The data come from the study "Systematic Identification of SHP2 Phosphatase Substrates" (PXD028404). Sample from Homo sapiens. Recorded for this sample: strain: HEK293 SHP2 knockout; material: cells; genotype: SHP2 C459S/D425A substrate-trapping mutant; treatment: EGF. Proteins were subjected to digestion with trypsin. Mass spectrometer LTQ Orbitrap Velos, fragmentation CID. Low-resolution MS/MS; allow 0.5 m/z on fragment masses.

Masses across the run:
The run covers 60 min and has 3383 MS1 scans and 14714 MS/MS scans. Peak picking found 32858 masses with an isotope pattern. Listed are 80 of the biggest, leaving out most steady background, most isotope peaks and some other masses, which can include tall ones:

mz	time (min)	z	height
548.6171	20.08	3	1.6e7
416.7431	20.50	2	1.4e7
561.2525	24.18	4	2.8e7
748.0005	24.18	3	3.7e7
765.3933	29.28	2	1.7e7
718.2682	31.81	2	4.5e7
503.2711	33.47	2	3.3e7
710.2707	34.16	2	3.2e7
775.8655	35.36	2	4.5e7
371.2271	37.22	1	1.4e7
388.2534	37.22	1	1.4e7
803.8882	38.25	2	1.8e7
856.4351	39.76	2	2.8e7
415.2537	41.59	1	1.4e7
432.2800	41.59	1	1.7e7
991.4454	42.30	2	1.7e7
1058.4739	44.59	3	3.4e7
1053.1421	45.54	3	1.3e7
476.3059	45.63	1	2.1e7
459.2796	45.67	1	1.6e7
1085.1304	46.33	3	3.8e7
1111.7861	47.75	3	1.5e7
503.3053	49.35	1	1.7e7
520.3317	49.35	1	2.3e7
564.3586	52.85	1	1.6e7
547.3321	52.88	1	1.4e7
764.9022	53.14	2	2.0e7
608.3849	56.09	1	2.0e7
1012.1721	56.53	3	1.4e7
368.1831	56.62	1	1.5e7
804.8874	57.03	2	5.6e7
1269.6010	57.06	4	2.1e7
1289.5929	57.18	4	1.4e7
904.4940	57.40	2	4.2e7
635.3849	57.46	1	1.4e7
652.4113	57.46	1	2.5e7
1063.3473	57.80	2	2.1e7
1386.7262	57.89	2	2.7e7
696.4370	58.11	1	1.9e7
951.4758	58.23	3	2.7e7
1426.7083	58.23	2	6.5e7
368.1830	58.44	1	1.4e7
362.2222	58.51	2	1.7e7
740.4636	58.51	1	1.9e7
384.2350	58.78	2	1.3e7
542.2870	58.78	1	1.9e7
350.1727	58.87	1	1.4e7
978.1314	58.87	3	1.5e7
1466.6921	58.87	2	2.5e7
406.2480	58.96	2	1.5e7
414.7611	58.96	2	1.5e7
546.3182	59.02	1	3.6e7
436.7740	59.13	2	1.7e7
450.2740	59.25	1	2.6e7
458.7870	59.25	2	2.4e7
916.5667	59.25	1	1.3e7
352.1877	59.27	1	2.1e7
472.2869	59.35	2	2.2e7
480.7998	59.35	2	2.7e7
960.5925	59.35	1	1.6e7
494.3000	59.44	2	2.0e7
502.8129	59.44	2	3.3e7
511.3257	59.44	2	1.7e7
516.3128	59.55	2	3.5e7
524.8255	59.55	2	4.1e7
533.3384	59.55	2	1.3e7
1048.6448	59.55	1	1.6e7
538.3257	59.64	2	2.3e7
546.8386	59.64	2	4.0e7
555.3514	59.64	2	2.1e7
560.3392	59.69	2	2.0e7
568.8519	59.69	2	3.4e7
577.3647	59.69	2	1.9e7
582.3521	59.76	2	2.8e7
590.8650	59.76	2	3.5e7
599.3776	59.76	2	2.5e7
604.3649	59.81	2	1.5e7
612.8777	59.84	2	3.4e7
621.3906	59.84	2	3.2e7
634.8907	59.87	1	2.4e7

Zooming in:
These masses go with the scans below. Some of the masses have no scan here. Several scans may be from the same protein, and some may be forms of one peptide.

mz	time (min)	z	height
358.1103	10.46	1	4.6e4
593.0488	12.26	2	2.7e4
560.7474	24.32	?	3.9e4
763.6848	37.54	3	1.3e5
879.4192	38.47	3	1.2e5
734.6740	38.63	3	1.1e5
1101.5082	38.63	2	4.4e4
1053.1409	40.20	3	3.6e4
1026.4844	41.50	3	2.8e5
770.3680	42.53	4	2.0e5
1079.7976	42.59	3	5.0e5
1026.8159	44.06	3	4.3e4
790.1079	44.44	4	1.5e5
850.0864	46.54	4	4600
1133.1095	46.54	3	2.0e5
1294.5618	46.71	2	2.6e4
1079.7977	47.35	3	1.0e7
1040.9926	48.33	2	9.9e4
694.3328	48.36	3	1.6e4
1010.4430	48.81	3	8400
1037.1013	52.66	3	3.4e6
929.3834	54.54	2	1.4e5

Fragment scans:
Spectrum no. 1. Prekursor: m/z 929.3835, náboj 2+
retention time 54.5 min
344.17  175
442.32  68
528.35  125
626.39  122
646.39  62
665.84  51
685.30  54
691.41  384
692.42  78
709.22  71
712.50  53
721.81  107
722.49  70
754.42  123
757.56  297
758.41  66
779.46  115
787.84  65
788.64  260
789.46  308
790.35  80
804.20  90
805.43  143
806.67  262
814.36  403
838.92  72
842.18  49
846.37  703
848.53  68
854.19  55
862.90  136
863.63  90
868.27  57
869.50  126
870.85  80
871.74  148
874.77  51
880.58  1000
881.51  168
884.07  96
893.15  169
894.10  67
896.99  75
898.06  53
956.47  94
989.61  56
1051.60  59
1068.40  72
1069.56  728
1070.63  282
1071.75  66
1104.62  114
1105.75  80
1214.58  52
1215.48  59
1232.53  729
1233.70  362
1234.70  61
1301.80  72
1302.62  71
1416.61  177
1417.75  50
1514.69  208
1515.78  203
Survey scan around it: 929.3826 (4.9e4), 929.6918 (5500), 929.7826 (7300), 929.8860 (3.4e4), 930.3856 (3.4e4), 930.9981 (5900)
Proposed peptide: IAPC(+57.02)PSQDSLYS(+79.97)DPLD [75%] or IAPC(+57.02)PSQDSLY(+79.97)SDPLD [25%]
Too few site-determining ions to place the modification firmly.
Peak assignments (top candidate):
344.17,y3
442.32,b4
528.35,y5-H3PO4
626.39,b6
691.41,y6-H3PO4
692.42,y6-H3PO4 iso1
754.42,b7
789.46,y6
790.35,y6 iso1
869.50,b8
880.58,p-H3PO4²⁺
956.47,b9
1051.60,b10-H2O
1069.56,b10
1070.63,b10 iso1
1104.62,y9
1105.75,y9 iso1
1215.48,y10-NH3
1232.53,y10
1233.70,y10 iso1
1301.80,b12-H3PO4
1416.61,y12
1417.75,y12 iso1
1514.69,b13
1515.78,b13 iso1

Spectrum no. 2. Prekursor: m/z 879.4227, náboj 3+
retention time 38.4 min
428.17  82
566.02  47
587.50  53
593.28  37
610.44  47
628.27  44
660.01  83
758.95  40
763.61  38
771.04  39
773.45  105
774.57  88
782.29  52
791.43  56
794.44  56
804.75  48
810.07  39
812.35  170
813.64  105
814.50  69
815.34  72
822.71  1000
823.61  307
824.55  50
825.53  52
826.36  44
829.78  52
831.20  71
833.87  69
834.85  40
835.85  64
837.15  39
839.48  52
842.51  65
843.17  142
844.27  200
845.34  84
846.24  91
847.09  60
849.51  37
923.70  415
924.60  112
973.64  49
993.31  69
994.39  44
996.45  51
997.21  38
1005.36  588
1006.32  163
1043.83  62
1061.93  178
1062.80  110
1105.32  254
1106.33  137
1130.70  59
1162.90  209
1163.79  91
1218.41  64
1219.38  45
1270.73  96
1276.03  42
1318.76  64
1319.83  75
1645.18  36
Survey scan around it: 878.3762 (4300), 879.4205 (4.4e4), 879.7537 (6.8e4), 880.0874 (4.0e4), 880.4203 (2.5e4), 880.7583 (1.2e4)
Proposed peptide: PSQDSLYSDPLDSTSAQAGEGVQRK [99%]
Peak assignments:
428.17,b4
566.02,y11²⁺
587.50,y5
628.27,b6
660.01,y13²⁺ or b12²⁺
773.45,y7
791.43,b7
813.64,y16-H2O²⁺
822.71,y16²⁺
844.27,y8
845.34,y8 iso1
923.70,y18²⁺
993.31,b9
994.39,b9 iso1
1005.36,y19²⁺
1061.93,y20²⁺
1105.32,y21²⁺
1130.70,y11
1162.90,y22²⁺

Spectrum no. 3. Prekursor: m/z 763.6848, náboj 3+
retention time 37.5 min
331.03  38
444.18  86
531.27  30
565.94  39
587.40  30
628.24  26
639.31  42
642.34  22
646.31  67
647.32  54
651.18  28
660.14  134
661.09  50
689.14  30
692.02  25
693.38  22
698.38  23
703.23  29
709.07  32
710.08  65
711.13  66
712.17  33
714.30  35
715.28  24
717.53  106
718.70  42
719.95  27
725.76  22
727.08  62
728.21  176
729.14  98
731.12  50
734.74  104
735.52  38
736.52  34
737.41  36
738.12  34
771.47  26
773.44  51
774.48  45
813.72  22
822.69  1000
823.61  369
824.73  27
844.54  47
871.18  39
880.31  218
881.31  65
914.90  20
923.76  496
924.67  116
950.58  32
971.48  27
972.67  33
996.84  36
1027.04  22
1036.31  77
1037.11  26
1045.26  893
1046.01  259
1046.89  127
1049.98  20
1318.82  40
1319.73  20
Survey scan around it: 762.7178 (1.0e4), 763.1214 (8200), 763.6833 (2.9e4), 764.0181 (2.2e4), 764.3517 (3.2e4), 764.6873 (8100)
Against scan 2, this peptide measures about 347.21 Da lighter. Shared peaks include scan 2's y5, y7, y8, y11²⁺, y16²⁺ and y18²⁺. Shifted by that mass: that scan's b7 to 444.18 (b3 here), b9 to 646.31 (b5 here).
Proposed peptide: SLY(+79.97)SDPLDSTSAQAGEGVQRK [90%] or S(+79.97)LYSDPLDSTSAQAGEGVQRK [5%]
Too few site-determining ions to place the modification firmly.
Peak assignments (top candidate):
444.18,b3
531.27,b4
565.94,y11²⁺
587.40,y5
628.24,b5-H2O
646.31,b5
660.14,y13²⁺
717.53,y14²⁺
734.74,y20³⁺
773.44,y7
822.69,y16²⁺
844.54,y8
880.31,y17²⁺ or b17²⁺
923.76,y18²⁺
971.48,b8
972.67,y9
1045.26,y19²⁺
1318.82,y13
1319.73,y13 iso1

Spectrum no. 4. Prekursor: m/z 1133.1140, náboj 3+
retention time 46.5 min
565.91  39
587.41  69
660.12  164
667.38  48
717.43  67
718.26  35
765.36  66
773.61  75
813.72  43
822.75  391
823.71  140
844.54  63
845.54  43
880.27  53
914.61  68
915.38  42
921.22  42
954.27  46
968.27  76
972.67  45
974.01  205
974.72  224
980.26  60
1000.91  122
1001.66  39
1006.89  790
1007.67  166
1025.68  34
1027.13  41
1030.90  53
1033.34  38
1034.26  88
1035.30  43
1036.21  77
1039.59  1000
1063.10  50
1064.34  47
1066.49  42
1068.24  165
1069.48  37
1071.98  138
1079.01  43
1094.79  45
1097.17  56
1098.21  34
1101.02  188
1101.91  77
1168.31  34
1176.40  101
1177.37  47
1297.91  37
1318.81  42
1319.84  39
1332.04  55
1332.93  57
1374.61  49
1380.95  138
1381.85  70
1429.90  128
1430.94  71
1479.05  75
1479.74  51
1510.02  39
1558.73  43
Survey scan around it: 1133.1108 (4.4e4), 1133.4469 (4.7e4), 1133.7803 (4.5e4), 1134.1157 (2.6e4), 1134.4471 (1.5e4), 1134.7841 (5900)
Compared with scan 3, this peptide measures about 1108.29 Da heavier. Recurring here: that scan's y5, y8, y9, y13, y13²⁺, y14²⁺ and y16²⁺.
Proposed peptide: IAPC(+57.02)PS(+79.97)QDS(+79.97)LY(+79.97)S(+79.97)DPLDSTSAQAGEGVQRK [90%]
Peak assignments:
587.41,y5
660.12,y13²⁺
717.43,y14²⁺
822.75,y16²⁺
844.54,y8
845.54,y8 iso1
914.61,y18-H3PO4²⁺
972.67,y9
974.01,b15-H2O²⁺
1006.89,y26-H3PO4³⁺
1036.21,y19-H3PO4²⁺
1039.59,y26³⁺
1071.98,y27³⁺
1176.40,y21-H3PO4²⁺
1318.81,y13
1319.84,y13 iso1
1374.61,b11-H3PO4
1380.95,y24-H3PO4²⁺
1429.90,y24²⁺ or y25-H3PO4²⁺

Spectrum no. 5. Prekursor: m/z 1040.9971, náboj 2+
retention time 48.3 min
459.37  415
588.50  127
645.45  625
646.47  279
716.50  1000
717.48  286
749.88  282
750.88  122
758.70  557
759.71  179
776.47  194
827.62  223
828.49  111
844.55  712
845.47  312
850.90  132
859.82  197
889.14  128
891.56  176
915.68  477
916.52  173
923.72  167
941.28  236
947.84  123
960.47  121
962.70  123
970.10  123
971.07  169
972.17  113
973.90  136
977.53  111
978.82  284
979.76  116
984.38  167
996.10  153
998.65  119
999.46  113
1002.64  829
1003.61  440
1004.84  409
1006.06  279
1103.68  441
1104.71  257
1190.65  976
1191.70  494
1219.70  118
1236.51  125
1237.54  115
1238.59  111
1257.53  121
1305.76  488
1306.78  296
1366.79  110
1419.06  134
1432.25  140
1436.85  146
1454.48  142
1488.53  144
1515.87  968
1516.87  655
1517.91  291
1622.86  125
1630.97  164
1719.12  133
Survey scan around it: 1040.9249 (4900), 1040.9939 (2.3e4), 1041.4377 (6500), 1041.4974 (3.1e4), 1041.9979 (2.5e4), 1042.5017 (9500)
Proposed peptide: SLYSDPLDSTSAQAGEGVQR [99%]
Peak assignments:
459.37,y4
588.50,y5
645.45,y6
646.47,y6 iso1
716.50,y7
717.48,y7 iso1
758.70,y15²⁺
776.47,b7
827.62,y8-NH3
828.49,y8-NH3 iso1
844.55,y8
845.47,y8 iso1
859.82,y17²⁺
891.56,b8
915.68,y9
916.52,y9 iso1
941.28,y18²⁺
960.47,b9-H2O
1002.64,y10
1003.61,y10 iso1
1103.68,y11
1104.71,y11 iso1
1190.65,y12
1191.70,y12 iso1
1219.70,b12-H2O
1305.76,y13
1306.78,y13 iso1
1436.85,b14
1515.87,y15
1516.87,y15 iso1
1622.86,b16
1630.97,y16

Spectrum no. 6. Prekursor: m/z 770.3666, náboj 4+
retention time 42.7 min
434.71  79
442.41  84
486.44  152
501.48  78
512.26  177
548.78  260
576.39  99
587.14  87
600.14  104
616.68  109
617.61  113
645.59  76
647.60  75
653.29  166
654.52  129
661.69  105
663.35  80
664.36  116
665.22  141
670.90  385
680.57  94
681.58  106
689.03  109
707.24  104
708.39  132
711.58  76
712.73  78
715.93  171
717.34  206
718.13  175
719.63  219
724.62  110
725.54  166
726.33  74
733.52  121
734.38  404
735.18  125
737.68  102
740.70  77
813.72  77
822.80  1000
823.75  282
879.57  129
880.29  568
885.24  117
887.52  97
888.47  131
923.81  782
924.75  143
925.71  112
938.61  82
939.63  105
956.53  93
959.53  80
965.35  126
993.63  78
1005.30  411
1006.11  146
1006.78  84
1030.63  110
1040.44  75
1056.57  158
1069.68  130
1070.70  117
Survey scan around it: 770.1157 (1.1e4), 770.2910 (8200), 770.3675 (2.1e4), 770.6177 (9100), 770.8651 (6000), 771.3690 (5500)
Proposed peptide: IAPC(+57.02)PSQDSLYSDPLDSTSAQAGEGVQRK via the M+1 peak [50%] or IAPC(+57.02)PSQDSLYSDPLDSTSAQ(+0.98)AGEGVQRK [15%] or IAPC(+57.02)PSQDSLYSDPLDSTSAQAGEGVQ(+0.98)RK [15%]
Peak assignments (top candidate):
442.41,b4
587.14,y17³⁺ or y5
717.34,y14²⁺
822.80,b15²⁺ or y16²⁺
880.29,y17²⁺ or b16²⁺
923.81,y18²⁺ or b17²⁺
956.53,b9
1005.30,y19²⁺
1069.68,b10

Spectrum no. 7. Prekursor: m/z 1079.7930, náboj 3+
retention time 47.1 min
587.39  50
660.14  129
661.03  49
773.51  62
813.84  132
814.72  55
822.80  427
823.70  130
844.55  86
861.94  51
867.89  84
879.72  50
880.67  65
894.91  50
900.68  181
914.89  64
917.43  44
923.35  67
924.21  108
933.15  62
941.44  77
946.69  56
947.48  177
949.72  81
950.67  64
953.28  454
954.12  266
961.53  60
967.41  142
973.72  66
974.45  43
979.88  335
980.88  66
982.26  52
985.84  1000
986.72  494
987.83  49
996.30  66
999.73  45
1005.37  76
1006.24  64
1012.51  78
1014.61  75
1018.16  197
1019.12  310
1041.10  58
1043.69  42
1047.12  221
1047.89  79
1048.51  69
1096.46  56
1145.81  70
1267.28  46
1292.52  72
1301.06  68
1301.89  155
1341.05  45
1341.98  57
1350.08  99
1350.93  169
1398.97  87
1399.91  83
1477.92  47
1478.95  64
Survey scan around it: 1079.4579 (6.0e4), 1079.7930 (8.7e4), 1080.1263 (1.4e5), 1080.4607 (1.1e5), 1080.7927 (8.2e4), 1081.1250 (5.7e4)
Proposed peptide: IAPC(+57.02)PS(+79.97)QDS(+79.97)LYSDPLDSTSAQAGEGVQRK [50%] or IAPC(+57.02)PS(+79.97)QDSLY(+79.97)SDPLDSTSAQAGEGVQRK [15%] or IAPC(+57.02)PS(+79.97)QDSLYS(+79.97)DPLDSTSAQAGEGVQRK [15%] or IAPC(+57.02)PSQDS(+79.97)LY(+79.97)SDPLDSTSAQAGEGVQRK [10%]
Too few site-determining ions to place the modification firmly.
Peak assignments (top candidate):
587.39,y5
660.14,y13²⁺
773.51,y7
813.84,y16-H2O²⁺ or y16-NH3²⁺
822.80,y16²⁺
844.55,y8
867.89,y24-H3PO4³⁺
900.68,y24³⁺
1043.69,y10
1047.12,p-H3PO4³⁺
1301.06,y24-H3PO4²⁺
1350.08,y24²⁺
1398.97,y25²⁺

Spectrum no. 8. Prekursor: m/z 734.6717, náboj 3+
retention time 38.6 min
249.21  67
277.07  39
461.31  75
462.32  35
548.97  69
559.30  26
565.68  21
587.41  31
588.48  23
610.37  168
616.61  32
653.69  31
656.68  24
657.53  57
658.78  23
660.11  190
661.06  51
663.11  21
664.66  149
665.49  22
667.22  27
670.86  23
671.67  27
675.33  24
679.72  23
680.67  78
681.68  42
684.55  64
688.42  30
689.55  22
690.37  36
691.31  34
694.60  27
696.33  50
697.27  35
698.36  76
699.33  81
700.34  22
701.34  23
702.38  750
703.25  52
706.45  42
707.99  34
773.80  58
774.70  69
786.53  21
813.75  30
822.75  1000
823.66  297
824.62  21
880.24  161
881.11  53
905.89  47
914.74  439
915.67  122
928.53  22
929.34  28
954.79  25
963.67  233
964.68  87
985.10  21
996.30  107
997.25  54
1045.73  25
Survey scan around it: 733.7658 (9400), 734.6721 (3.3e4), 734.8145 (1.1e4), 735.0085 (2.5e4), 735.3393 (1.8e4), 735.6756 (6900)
Relative to scan 3, the neutral mass is about 87.04 Da lighter. Shared peaks include that scan's y5, y13²⁺ and y16²⁺. Shifted by that mass, divided by the ion's charge: that scan's b5 to 559.30 (b4 here), y18²⁺ to 880.24 (y17²⁺ here).
Proposed peptide: LYS(+79.97)DPLDSTSAQAGEGVQRK [95%]
Peak assignments:
249.21,a2
277.07,b2
461.31,b4-H3PO4
559.30,b4
587.41,y5
660.11,y13²⁺
664.66,y19-H3PO4³⁺
698.36,y6-H2O
699.33,y6-NH3
700.34,y6-NH3 iso1
702.38,p-H3PO4³⁺
822.75,y16²⁺
880.24,y17²⁺
914.74,y18-H3PO4²⁺
963.67,y18²⁺
996.30,y19-H3PO4²⁺

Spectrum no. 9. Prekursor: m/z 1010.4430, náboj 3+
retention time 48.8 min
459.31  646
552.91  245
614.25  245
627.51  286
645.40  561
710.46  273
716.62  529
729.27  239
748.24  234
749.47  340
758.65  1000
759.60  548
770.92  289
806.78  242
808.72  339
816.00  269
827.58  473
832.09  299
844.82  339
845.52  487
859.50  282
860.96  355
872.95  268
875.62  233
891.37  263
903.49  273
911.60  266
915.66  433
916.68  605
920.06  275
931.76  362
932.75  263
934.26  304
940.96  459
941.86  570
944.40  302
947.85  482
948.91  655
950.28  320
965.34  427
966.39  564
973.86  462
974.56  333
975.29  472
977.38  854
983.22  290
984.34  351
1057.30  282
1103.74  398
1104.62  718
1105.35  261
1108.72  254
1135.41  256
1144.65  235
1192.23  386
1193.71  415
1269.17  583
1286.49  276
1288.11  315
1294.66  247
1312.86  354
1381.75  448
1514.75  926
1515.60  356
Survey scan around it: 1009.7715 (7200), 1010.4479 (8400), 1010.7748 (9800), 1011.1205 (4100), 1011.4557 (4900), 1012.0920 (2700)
Proposed peptide: IAPC(+57.02)PS(+79.97)QDSLYSDPLDSTSAQAGEGVQR [45%] or IAPC(+57.02)PSQDS(+79.97)LYSDPLDSTSAQAGEGVQR [40%]
Too few site-determining ions to place the modification firmly.
Peak assignments (top candidate):
459.31,y4
627.51,y6-H2O
645.40,y6
716.62,y7
758.65,y15²⁺
806.78,b14²⁺
816.00,y16²⁺
859.50,y17²⁺
911.60,b16-H2O²⁺
915.66,y9
940.96,y18²⁺
1103.74,y11
1108.72,b21-H3PO4²⁺
1294.66,y24²⁺ or b11-H2O
1312.86,b11
1514.75,b13
1515.60,b13 iso1

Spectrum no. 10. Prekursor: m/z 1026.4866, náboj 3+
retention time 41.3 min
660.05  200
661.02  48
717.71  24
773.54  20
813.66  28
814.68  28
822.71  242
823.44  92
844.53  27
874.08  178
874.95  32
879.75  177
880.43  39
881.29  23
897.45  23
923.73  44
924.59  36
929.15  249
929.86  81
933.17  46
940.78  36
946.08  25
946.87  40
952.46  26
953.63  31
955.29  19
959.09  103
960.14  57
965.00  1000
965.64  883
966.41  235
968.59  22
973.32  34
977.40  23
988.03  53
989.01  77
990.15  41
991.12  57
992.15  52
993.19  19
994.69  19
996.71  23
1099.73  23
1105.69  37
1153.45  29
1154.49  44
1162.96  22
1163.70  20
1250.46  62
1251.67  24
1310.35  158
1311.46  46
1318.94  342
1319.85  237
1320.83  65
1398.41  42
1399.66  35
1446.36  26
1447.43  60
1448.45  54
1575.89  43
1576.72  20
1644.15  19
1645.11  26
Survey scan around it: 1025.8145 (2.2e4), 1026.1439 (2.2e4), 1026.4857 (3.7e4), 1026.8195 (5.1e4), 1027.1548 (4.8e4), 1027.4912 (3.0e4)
Against scan 4, this peptide measures about 319.88 Da lighter. Recurring here: scan 4's y8, y13²⁺ and y16²⁺.
Proposed peptide: IAPC(+57.02)PSQDSLYSDPLDSTSAQAGEGVQRK [90%]
Peak assignments:
660.05,y13²⁺
773.54,y7
822.71,y16²⁺
844.53,y8
879.75,y25³⁺ or y17²⁺
965.00,y27³⁺ or b18-H2O²⁺
1318.94,y25²⁺
1447.43,y27²⁺

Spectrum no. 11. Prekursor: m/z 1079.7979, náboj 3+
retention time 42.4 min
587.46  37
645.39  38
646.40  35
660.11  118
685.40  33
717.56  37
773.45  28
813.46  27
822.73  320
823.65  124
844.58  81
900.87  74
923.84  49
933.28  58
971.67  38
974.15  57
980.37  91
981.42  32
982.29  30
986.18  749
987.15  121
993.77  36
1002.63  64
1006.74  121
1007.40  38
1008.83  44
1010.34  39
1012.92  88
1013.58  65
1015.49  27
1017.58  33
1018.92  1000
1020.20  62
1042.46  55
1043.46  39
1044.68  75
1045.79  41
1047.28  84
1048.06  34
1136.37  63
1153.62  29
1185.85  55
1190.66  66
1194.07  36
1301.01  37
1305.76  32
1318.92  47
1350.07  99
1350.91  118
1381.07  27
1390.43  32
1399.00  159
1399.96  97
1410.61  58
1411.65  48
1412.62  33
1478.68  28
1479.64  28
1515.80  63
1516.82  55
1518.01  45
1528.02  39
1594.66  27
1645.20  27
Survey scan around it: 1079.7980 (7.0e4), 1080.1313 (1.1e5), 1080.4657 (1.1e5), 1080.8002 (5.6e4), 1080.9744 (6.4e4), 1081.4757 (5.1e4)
Proposed peptide: IAPC(+57.02)PS(+79.97)QDS(+79.97)LYSDPLDSTSAQAGEGVQRK [30%] or IAPC(+57.02)PSQDS(+79.97)LY(+79.97)SDPLDSTSAQAGEGVQRK [20%] or IAPC(+57.02)PS(+79.97)QDSLYS(+79.97)DPLDSTSAQAGEGVQRK [15%] or IAPC(+57.02)PS(+79.97)QDSLY(+79.97)SDPLDSTSAQAGEGVQRK [10%]
Too few site-determining ions to place the modification firmly.
Peak assignments (top candidate):
587.46,y5
660.11,y13²⁺
717.56,y14²⁺
773.45,y7
822.73,y16²⁺
844.58,y8
986.18,y26³⁺
1012.92,y27-NH3³⁺ or y27-H2O³⁺
1018.92,y27³⁺
1047.28,p-H3PO4³⁺
1153.62,y22-H3PO4²⁺
1305.76,b25-H3PO4²⁺
1350.07,y24²⁺
1399.00,y25²⁺
1594.66,b13

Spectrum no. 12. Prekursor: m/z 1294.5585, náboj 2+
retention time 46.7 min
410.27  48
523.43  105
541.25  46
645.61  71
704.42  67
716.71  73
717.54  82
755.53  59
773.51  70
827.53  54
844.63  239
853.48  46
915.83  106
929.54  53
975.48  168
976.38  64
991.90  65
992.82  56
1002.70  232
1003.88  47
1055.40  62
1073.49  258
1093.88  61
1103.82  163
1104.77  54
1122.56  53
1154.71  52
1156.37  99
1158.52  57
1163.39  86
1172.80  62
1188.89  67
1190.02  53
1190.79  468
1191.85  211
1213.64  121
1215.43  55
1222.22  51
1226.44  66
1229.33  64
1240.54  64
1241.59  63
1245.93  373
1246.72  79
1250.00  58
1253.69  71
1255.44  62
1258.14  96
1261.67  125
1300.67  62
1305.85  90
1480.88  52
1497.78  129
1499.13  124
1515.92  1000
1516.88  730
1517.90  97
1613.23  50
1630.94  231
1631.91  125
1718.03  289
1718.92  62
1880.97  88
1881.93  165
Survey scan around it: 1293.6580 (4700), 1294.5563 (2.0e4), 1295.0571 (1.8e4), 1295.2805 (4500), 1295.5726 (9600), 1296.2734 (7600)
Compared with scan 5, the neutral mass is about 507.12 Da heavier. The peaks in common include that scan's y8, y9, y10, y11, y12, y13, y15 and y16.
Proposed peptide: PS(+79.97)QDSLYSDPLDSTSAQAGEGVQR [55%] or PSQDS(+79.97)LYSDPLDSTSAQAGEGVQR [40%]
Too few site-determining ions to place the modification firmly.
Peak assignments (top candidate):
410.27,b4-H3PO4
645.61,y6
716.71,y7
773.51,b7-H3PO4
827.53,y8-NH3
844.63,y8
853.48,b7-H2O
915.83,y9
975.48,b9-H3PO4
976.38,b9-H3PO4 iso1
1002.70,y10
1003.88,y10 iso1
1073.49,b9
1103.82,y11
1104.77,y11 iso1
1172.80,y12-H2O
1190.79,y12
1191.85,y12 iso1
1245.93,p-H3PO4²⁺
1300.67,b12-H3PO4
1305.85,y13
1515.92,y15
1516.88,y15 iso1
1630.94,y16
1631.91,y16 iso1
1718.03,y17
1718.92,y17 iso1
1880.97,y18

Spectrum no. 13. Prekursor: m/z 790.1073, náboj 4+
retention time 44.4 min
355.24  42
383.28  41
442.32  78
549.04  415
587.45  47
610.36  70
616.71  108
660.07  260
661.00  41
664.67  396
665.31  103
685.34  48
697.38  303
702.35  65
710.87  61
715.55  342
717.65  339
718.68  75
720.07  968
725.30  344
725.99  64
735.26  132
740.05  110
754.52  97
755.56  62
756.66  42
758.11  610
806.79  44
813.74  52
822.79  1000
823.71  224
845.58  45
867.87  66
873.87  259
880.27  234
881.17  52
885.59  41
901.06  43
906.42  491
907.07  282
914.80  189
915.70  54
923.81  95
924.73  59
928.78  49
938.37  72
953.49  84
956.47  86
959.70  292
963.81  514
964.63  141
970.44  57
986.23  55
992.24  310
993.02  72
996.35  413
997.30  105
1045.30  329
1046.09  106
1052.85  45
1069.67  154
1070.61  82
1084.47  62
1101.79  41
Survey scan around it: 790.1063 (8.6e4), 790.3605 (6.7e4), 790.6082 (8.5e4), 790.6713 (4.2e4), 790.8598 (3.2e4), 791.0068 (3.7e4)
Proposed peptide: IAPC(+57.02)PSQDSLYS(+79.97)DPLDSTSAQAGEGVQRK [45%] or IAPC(+57.02)PSQDSLY(+79.97)SDPLDSTSAQAGEGVQRK [35%] or IAPC(+57.02)PSQDSLYSDPLDSTS(+79.97)AQAGEGVQRK [10%]
Too few site-determining ions to place the modification firmly.
Peak assignments (top candidate):
442.32,b4
549.04,y16³⁺
587.45,y5
616.71,y12²⁺ or b11²⁺
660.07,y13²⁺
697.38,y19³⁺
717.65,y14²⁺
754.52,b7
755.56,b7 iso1
822.79,y16²⁺
873.87,y24³⁺
880.27,y17²⁺
906.42,y25³⁺
914.80,b17-H3PO4²⁺ or y18-H3PO4²⁺
938.37,b9-H2O
956.47,b9
959.70,y26³⁺
963.81,b17²⁺ or y18²⁺
1045.30,y19²⁺
1069.67,b10
1070.61,b10 iso1
1101.79,y20²⁺

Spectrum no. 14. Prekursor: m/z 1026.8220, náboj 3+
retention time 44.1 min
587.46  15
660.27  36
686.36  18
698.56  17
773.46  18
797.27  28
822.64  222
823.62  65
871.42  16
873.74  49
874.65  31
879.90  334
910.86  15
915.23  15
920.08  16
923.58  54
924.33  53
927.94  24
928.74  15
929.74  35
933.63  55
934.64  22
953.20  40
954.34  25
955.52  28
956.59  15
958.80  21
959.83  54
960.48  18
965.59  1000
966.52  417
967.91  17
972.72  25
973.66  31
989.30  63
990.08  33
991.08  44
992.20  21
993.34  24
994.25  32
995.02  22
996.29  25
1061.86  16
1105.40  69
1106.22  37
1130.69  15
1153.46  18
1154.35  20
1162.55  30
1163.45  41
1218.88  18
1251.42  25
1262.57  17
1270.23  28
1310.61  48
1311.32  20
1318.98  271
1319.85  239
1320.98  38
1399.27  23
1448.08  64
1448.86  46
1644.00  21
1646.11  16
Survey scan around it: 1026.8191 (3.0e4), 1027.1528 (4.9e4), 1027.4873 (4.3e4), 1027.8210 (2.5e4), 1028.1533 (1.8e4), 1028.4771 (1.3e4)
Proposed peptide: IAPC(+57.02)PSQDSLYSDPLDSTSAQAGEGVQRK via the M+1 peak [75%] or IAPC(+57.02)PSQ(+0.98)DSLYSDPLDSTSAQAGEGVQRK [10%]
Peak assignments (top candidate):
822.64,y16²⁺
879.90,y17²⁺
923.58,y18²⁺
955.52,y9-NH3
965.59,b18-H2O²⁺ or y27³⁺
1162.55,y22²⁺
1270.23,y24²⁺
1318.98,y25²⁺
1644.00,y16

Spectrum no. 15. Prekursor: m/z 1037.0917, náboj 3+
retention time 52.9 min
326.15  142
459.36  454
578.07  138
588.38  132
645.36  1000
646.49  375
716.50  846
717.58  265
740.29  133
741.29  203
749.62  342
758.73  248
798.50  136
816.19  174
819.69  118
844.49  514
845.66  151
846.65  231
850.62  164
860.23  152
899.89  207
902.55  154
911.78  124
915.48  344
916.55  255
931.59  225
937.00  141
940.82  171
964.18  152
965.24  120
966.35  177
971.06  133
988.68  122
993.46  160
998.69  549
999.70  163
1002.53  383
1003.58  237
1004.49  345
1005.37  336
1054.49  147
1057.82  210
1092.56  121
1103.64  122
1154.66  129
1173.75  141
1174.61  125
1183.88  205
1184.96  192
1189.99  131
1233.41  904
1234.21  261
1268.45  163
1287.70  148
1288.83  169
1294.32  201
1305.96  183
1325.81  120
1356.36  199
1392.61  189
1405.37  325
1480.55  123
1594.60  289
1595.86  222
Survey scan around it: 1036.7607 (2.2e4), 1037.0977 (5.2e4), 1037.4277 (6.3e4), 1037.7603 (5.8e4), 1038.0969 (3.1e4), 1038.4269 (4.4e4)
Compared with scan 5, the neutral mass is about 1028.27 Da heavier. Shared peaks include that scan's y6, y7, y8, y9, y10, y11, y15²⁺ and y18²⁺.
Proposed peptide: IAPC(+57.02)PS(+79.97)QDS(+79.97)LYSDPLDSTSAQAGEGVQR [70%] or IAPC(+57.02)PS(+79.97)QDSLYS(+79.97)DPLDSTSAQAGEGVQR [5%]
Too few site-determining ions to place the modification firmly.
Peak assignments (top candidate):
459.36,y4
588.38,y5
645.36,y6
646.49,y6 iso1
716.50,y7
717.58,y7 iso1
749.62,y15-H2O²⁺
758.73,y15²⁺
816.19,y16²⁺
844.49,y8
845.66,y8 iso1
846.65,b14²⁺
850.62,y17-H2O²⁺
915.48,y9
916.55,y9 iso1
940.82,y18²⁺
988.68,y19-H2O²⁺
1002.53,y10
1003.58,y10 iso1
1004.49,p-H3PO4³⁺
1054.49,b18²⁺
1103.64,y11
1233.41,b22²⁺
1287.70,y13-H2O
1392.61,b11
1594.60,b13

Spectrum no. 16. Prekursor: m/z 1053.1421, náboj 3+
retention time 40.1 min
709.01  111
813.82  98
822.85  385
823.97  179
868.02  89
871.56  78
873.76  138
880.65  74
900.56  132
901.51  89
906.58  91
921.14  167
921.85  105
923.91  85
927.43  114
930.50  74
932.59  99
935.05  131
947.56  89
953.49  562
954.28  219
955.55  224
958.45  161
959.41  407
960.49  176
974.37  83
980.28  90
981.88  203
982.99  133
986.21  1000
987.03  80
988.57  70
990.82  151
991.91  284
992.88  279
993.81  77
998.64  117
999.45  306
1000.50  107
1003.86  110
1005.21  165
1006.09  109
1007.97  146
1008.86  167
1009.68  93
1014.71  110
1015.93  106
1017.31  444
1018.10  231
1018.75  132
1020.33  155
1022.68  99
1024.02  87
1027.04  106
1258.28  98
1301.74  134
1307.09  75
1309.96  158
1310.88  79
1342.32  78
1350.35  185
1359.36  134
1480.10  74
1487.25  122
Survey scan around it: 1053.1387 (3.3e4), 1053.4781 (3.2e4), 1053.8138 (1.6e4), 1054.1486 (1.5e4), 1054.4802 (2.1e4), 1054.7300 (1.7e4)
Proposed peptide: IAPC(+57.02)PS(+79.97)QDSLYSDPLDSTSAQAGEGVQRK [30%] or IAPC(+57.02)PSQDS(+79.97)LYSDPLDSTSAQAGEGVQRK [20%]
Too few site-determining ions to place the modification firmly.
Peak assignments (top candidate):
822.85,y16²⁺
923.91,y18²⁺
959.41,y26³⁺ or y27-H3PO4³⁺
1005.21,y19²⁺
1008.86,b19-H3PO4²⁺
1014.71,b18²⁺
1309.96,y24²⁺ or y25-H3PO4²⁺
1487.25,y27²⁺

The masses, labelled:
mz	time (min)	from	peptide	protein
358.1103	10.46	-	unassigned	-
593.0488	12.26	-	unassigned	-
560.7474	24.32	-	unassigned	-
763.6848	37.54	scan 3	SLY(+79.97)SDPLDSTSAQAGEGVQRK (site uncertain)	DOK1
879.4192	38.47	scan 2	PSQDSLYSDPLDSTSAQAGEGVQRK	DOK1
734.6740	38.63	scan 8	LYS(+79.97)DPLDSTSAQAGEGVQRK	DOK1
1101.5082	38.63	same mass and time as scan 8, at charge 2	LYS(+79.97)DPLDSTSAQAGEGVQRK	DOK1
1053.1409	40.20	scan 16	IAPC(+57.02)PS(+79.97)QDSLYSDPLDSTSAQAGEGVQRK (only a guess)	DOK1, if the peptide is right
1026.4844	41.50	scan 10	IAPC(+57.02)PSQDSLYSDPLDSTSAQAGEGVQRK	DOK1
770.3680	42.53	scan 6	IAPC(+57.02)PSQDSLYSDPLDSTSAQAGEGVQRK via the M+1 peak (uncertain)	DOK1, if the peptide is right
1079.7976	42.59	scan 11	IAPC(+57.02)PS(+79.97)QDS(+79.97)LYSDPLDSTSAQAGEGVQRK (only a guess)	DOK1, if the peptide is right
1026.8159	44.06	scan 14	IAPC(+57.02)PSQDSLYSDPLDSTSAQAGEGVQRK via the M+1 peak (modification uncertain)	DOK1
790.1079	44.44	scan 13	IAPC(+57.02)PSQDSLYS(+79.97)DPLDSTSAQAGEGVQRK (site uncertain)	DOK1
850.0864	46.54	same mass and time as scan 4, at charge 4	IAPC(+57.02)PS(+79.97)QDS(+79.97)LY(+79.97)S(+79.97)DPLDSTSAQAGEGVQRK	DOK1
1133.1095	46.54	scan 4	IAPC(+57.02)PS(+79.97)QDS(+79.97)LY(+79.97)S(+79.97)DPLDSTSAQAGEGVQRK	DOK1
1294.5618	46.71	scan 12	PS(+79.97)QDSLYSDPLDSTSAQAGEGVQR (site uncertain)	DOK1
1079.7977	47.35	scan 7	IAPC(+57.02)PS(+79.97)QDS(+79.97)LYSDPLDSTSAQAGEGVQRK (site uncertain)	DOK1
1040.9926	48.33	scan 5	SLYSDPLDSTSAQAGEGVQR	DOK1
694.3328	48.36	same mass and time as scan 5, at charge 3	SLYSDPLDSTSAQAGEGVQR	DOK1
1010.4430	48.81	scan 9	IAPC(+57.02)PS(+79.97)QDSLYSDPLDSTSAQAGEGVQR (site uncertain)	DOK1
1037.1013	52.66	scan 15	IAPC(+57.02)PS(+79.97)QDS(+79.97)LYSDPLDSTSAQAGEGVQR (uncertain)	DOK1, if the peptide is right
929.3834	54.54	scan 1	IAPC(+57.02)PSQDSLYS(+79.97)DPLD (site uncertain)	DOK1

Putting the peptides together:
- Scans 1, 2, 3, 4, 5, 7, 8, 9, 10, 12, 13 and 14: 8 peptides of Docking protein 1 (DOK1, Q99704). These scans cover residues 305-333 of its 481 residues. Scans 6, 11, 15 and 16 may belong here too.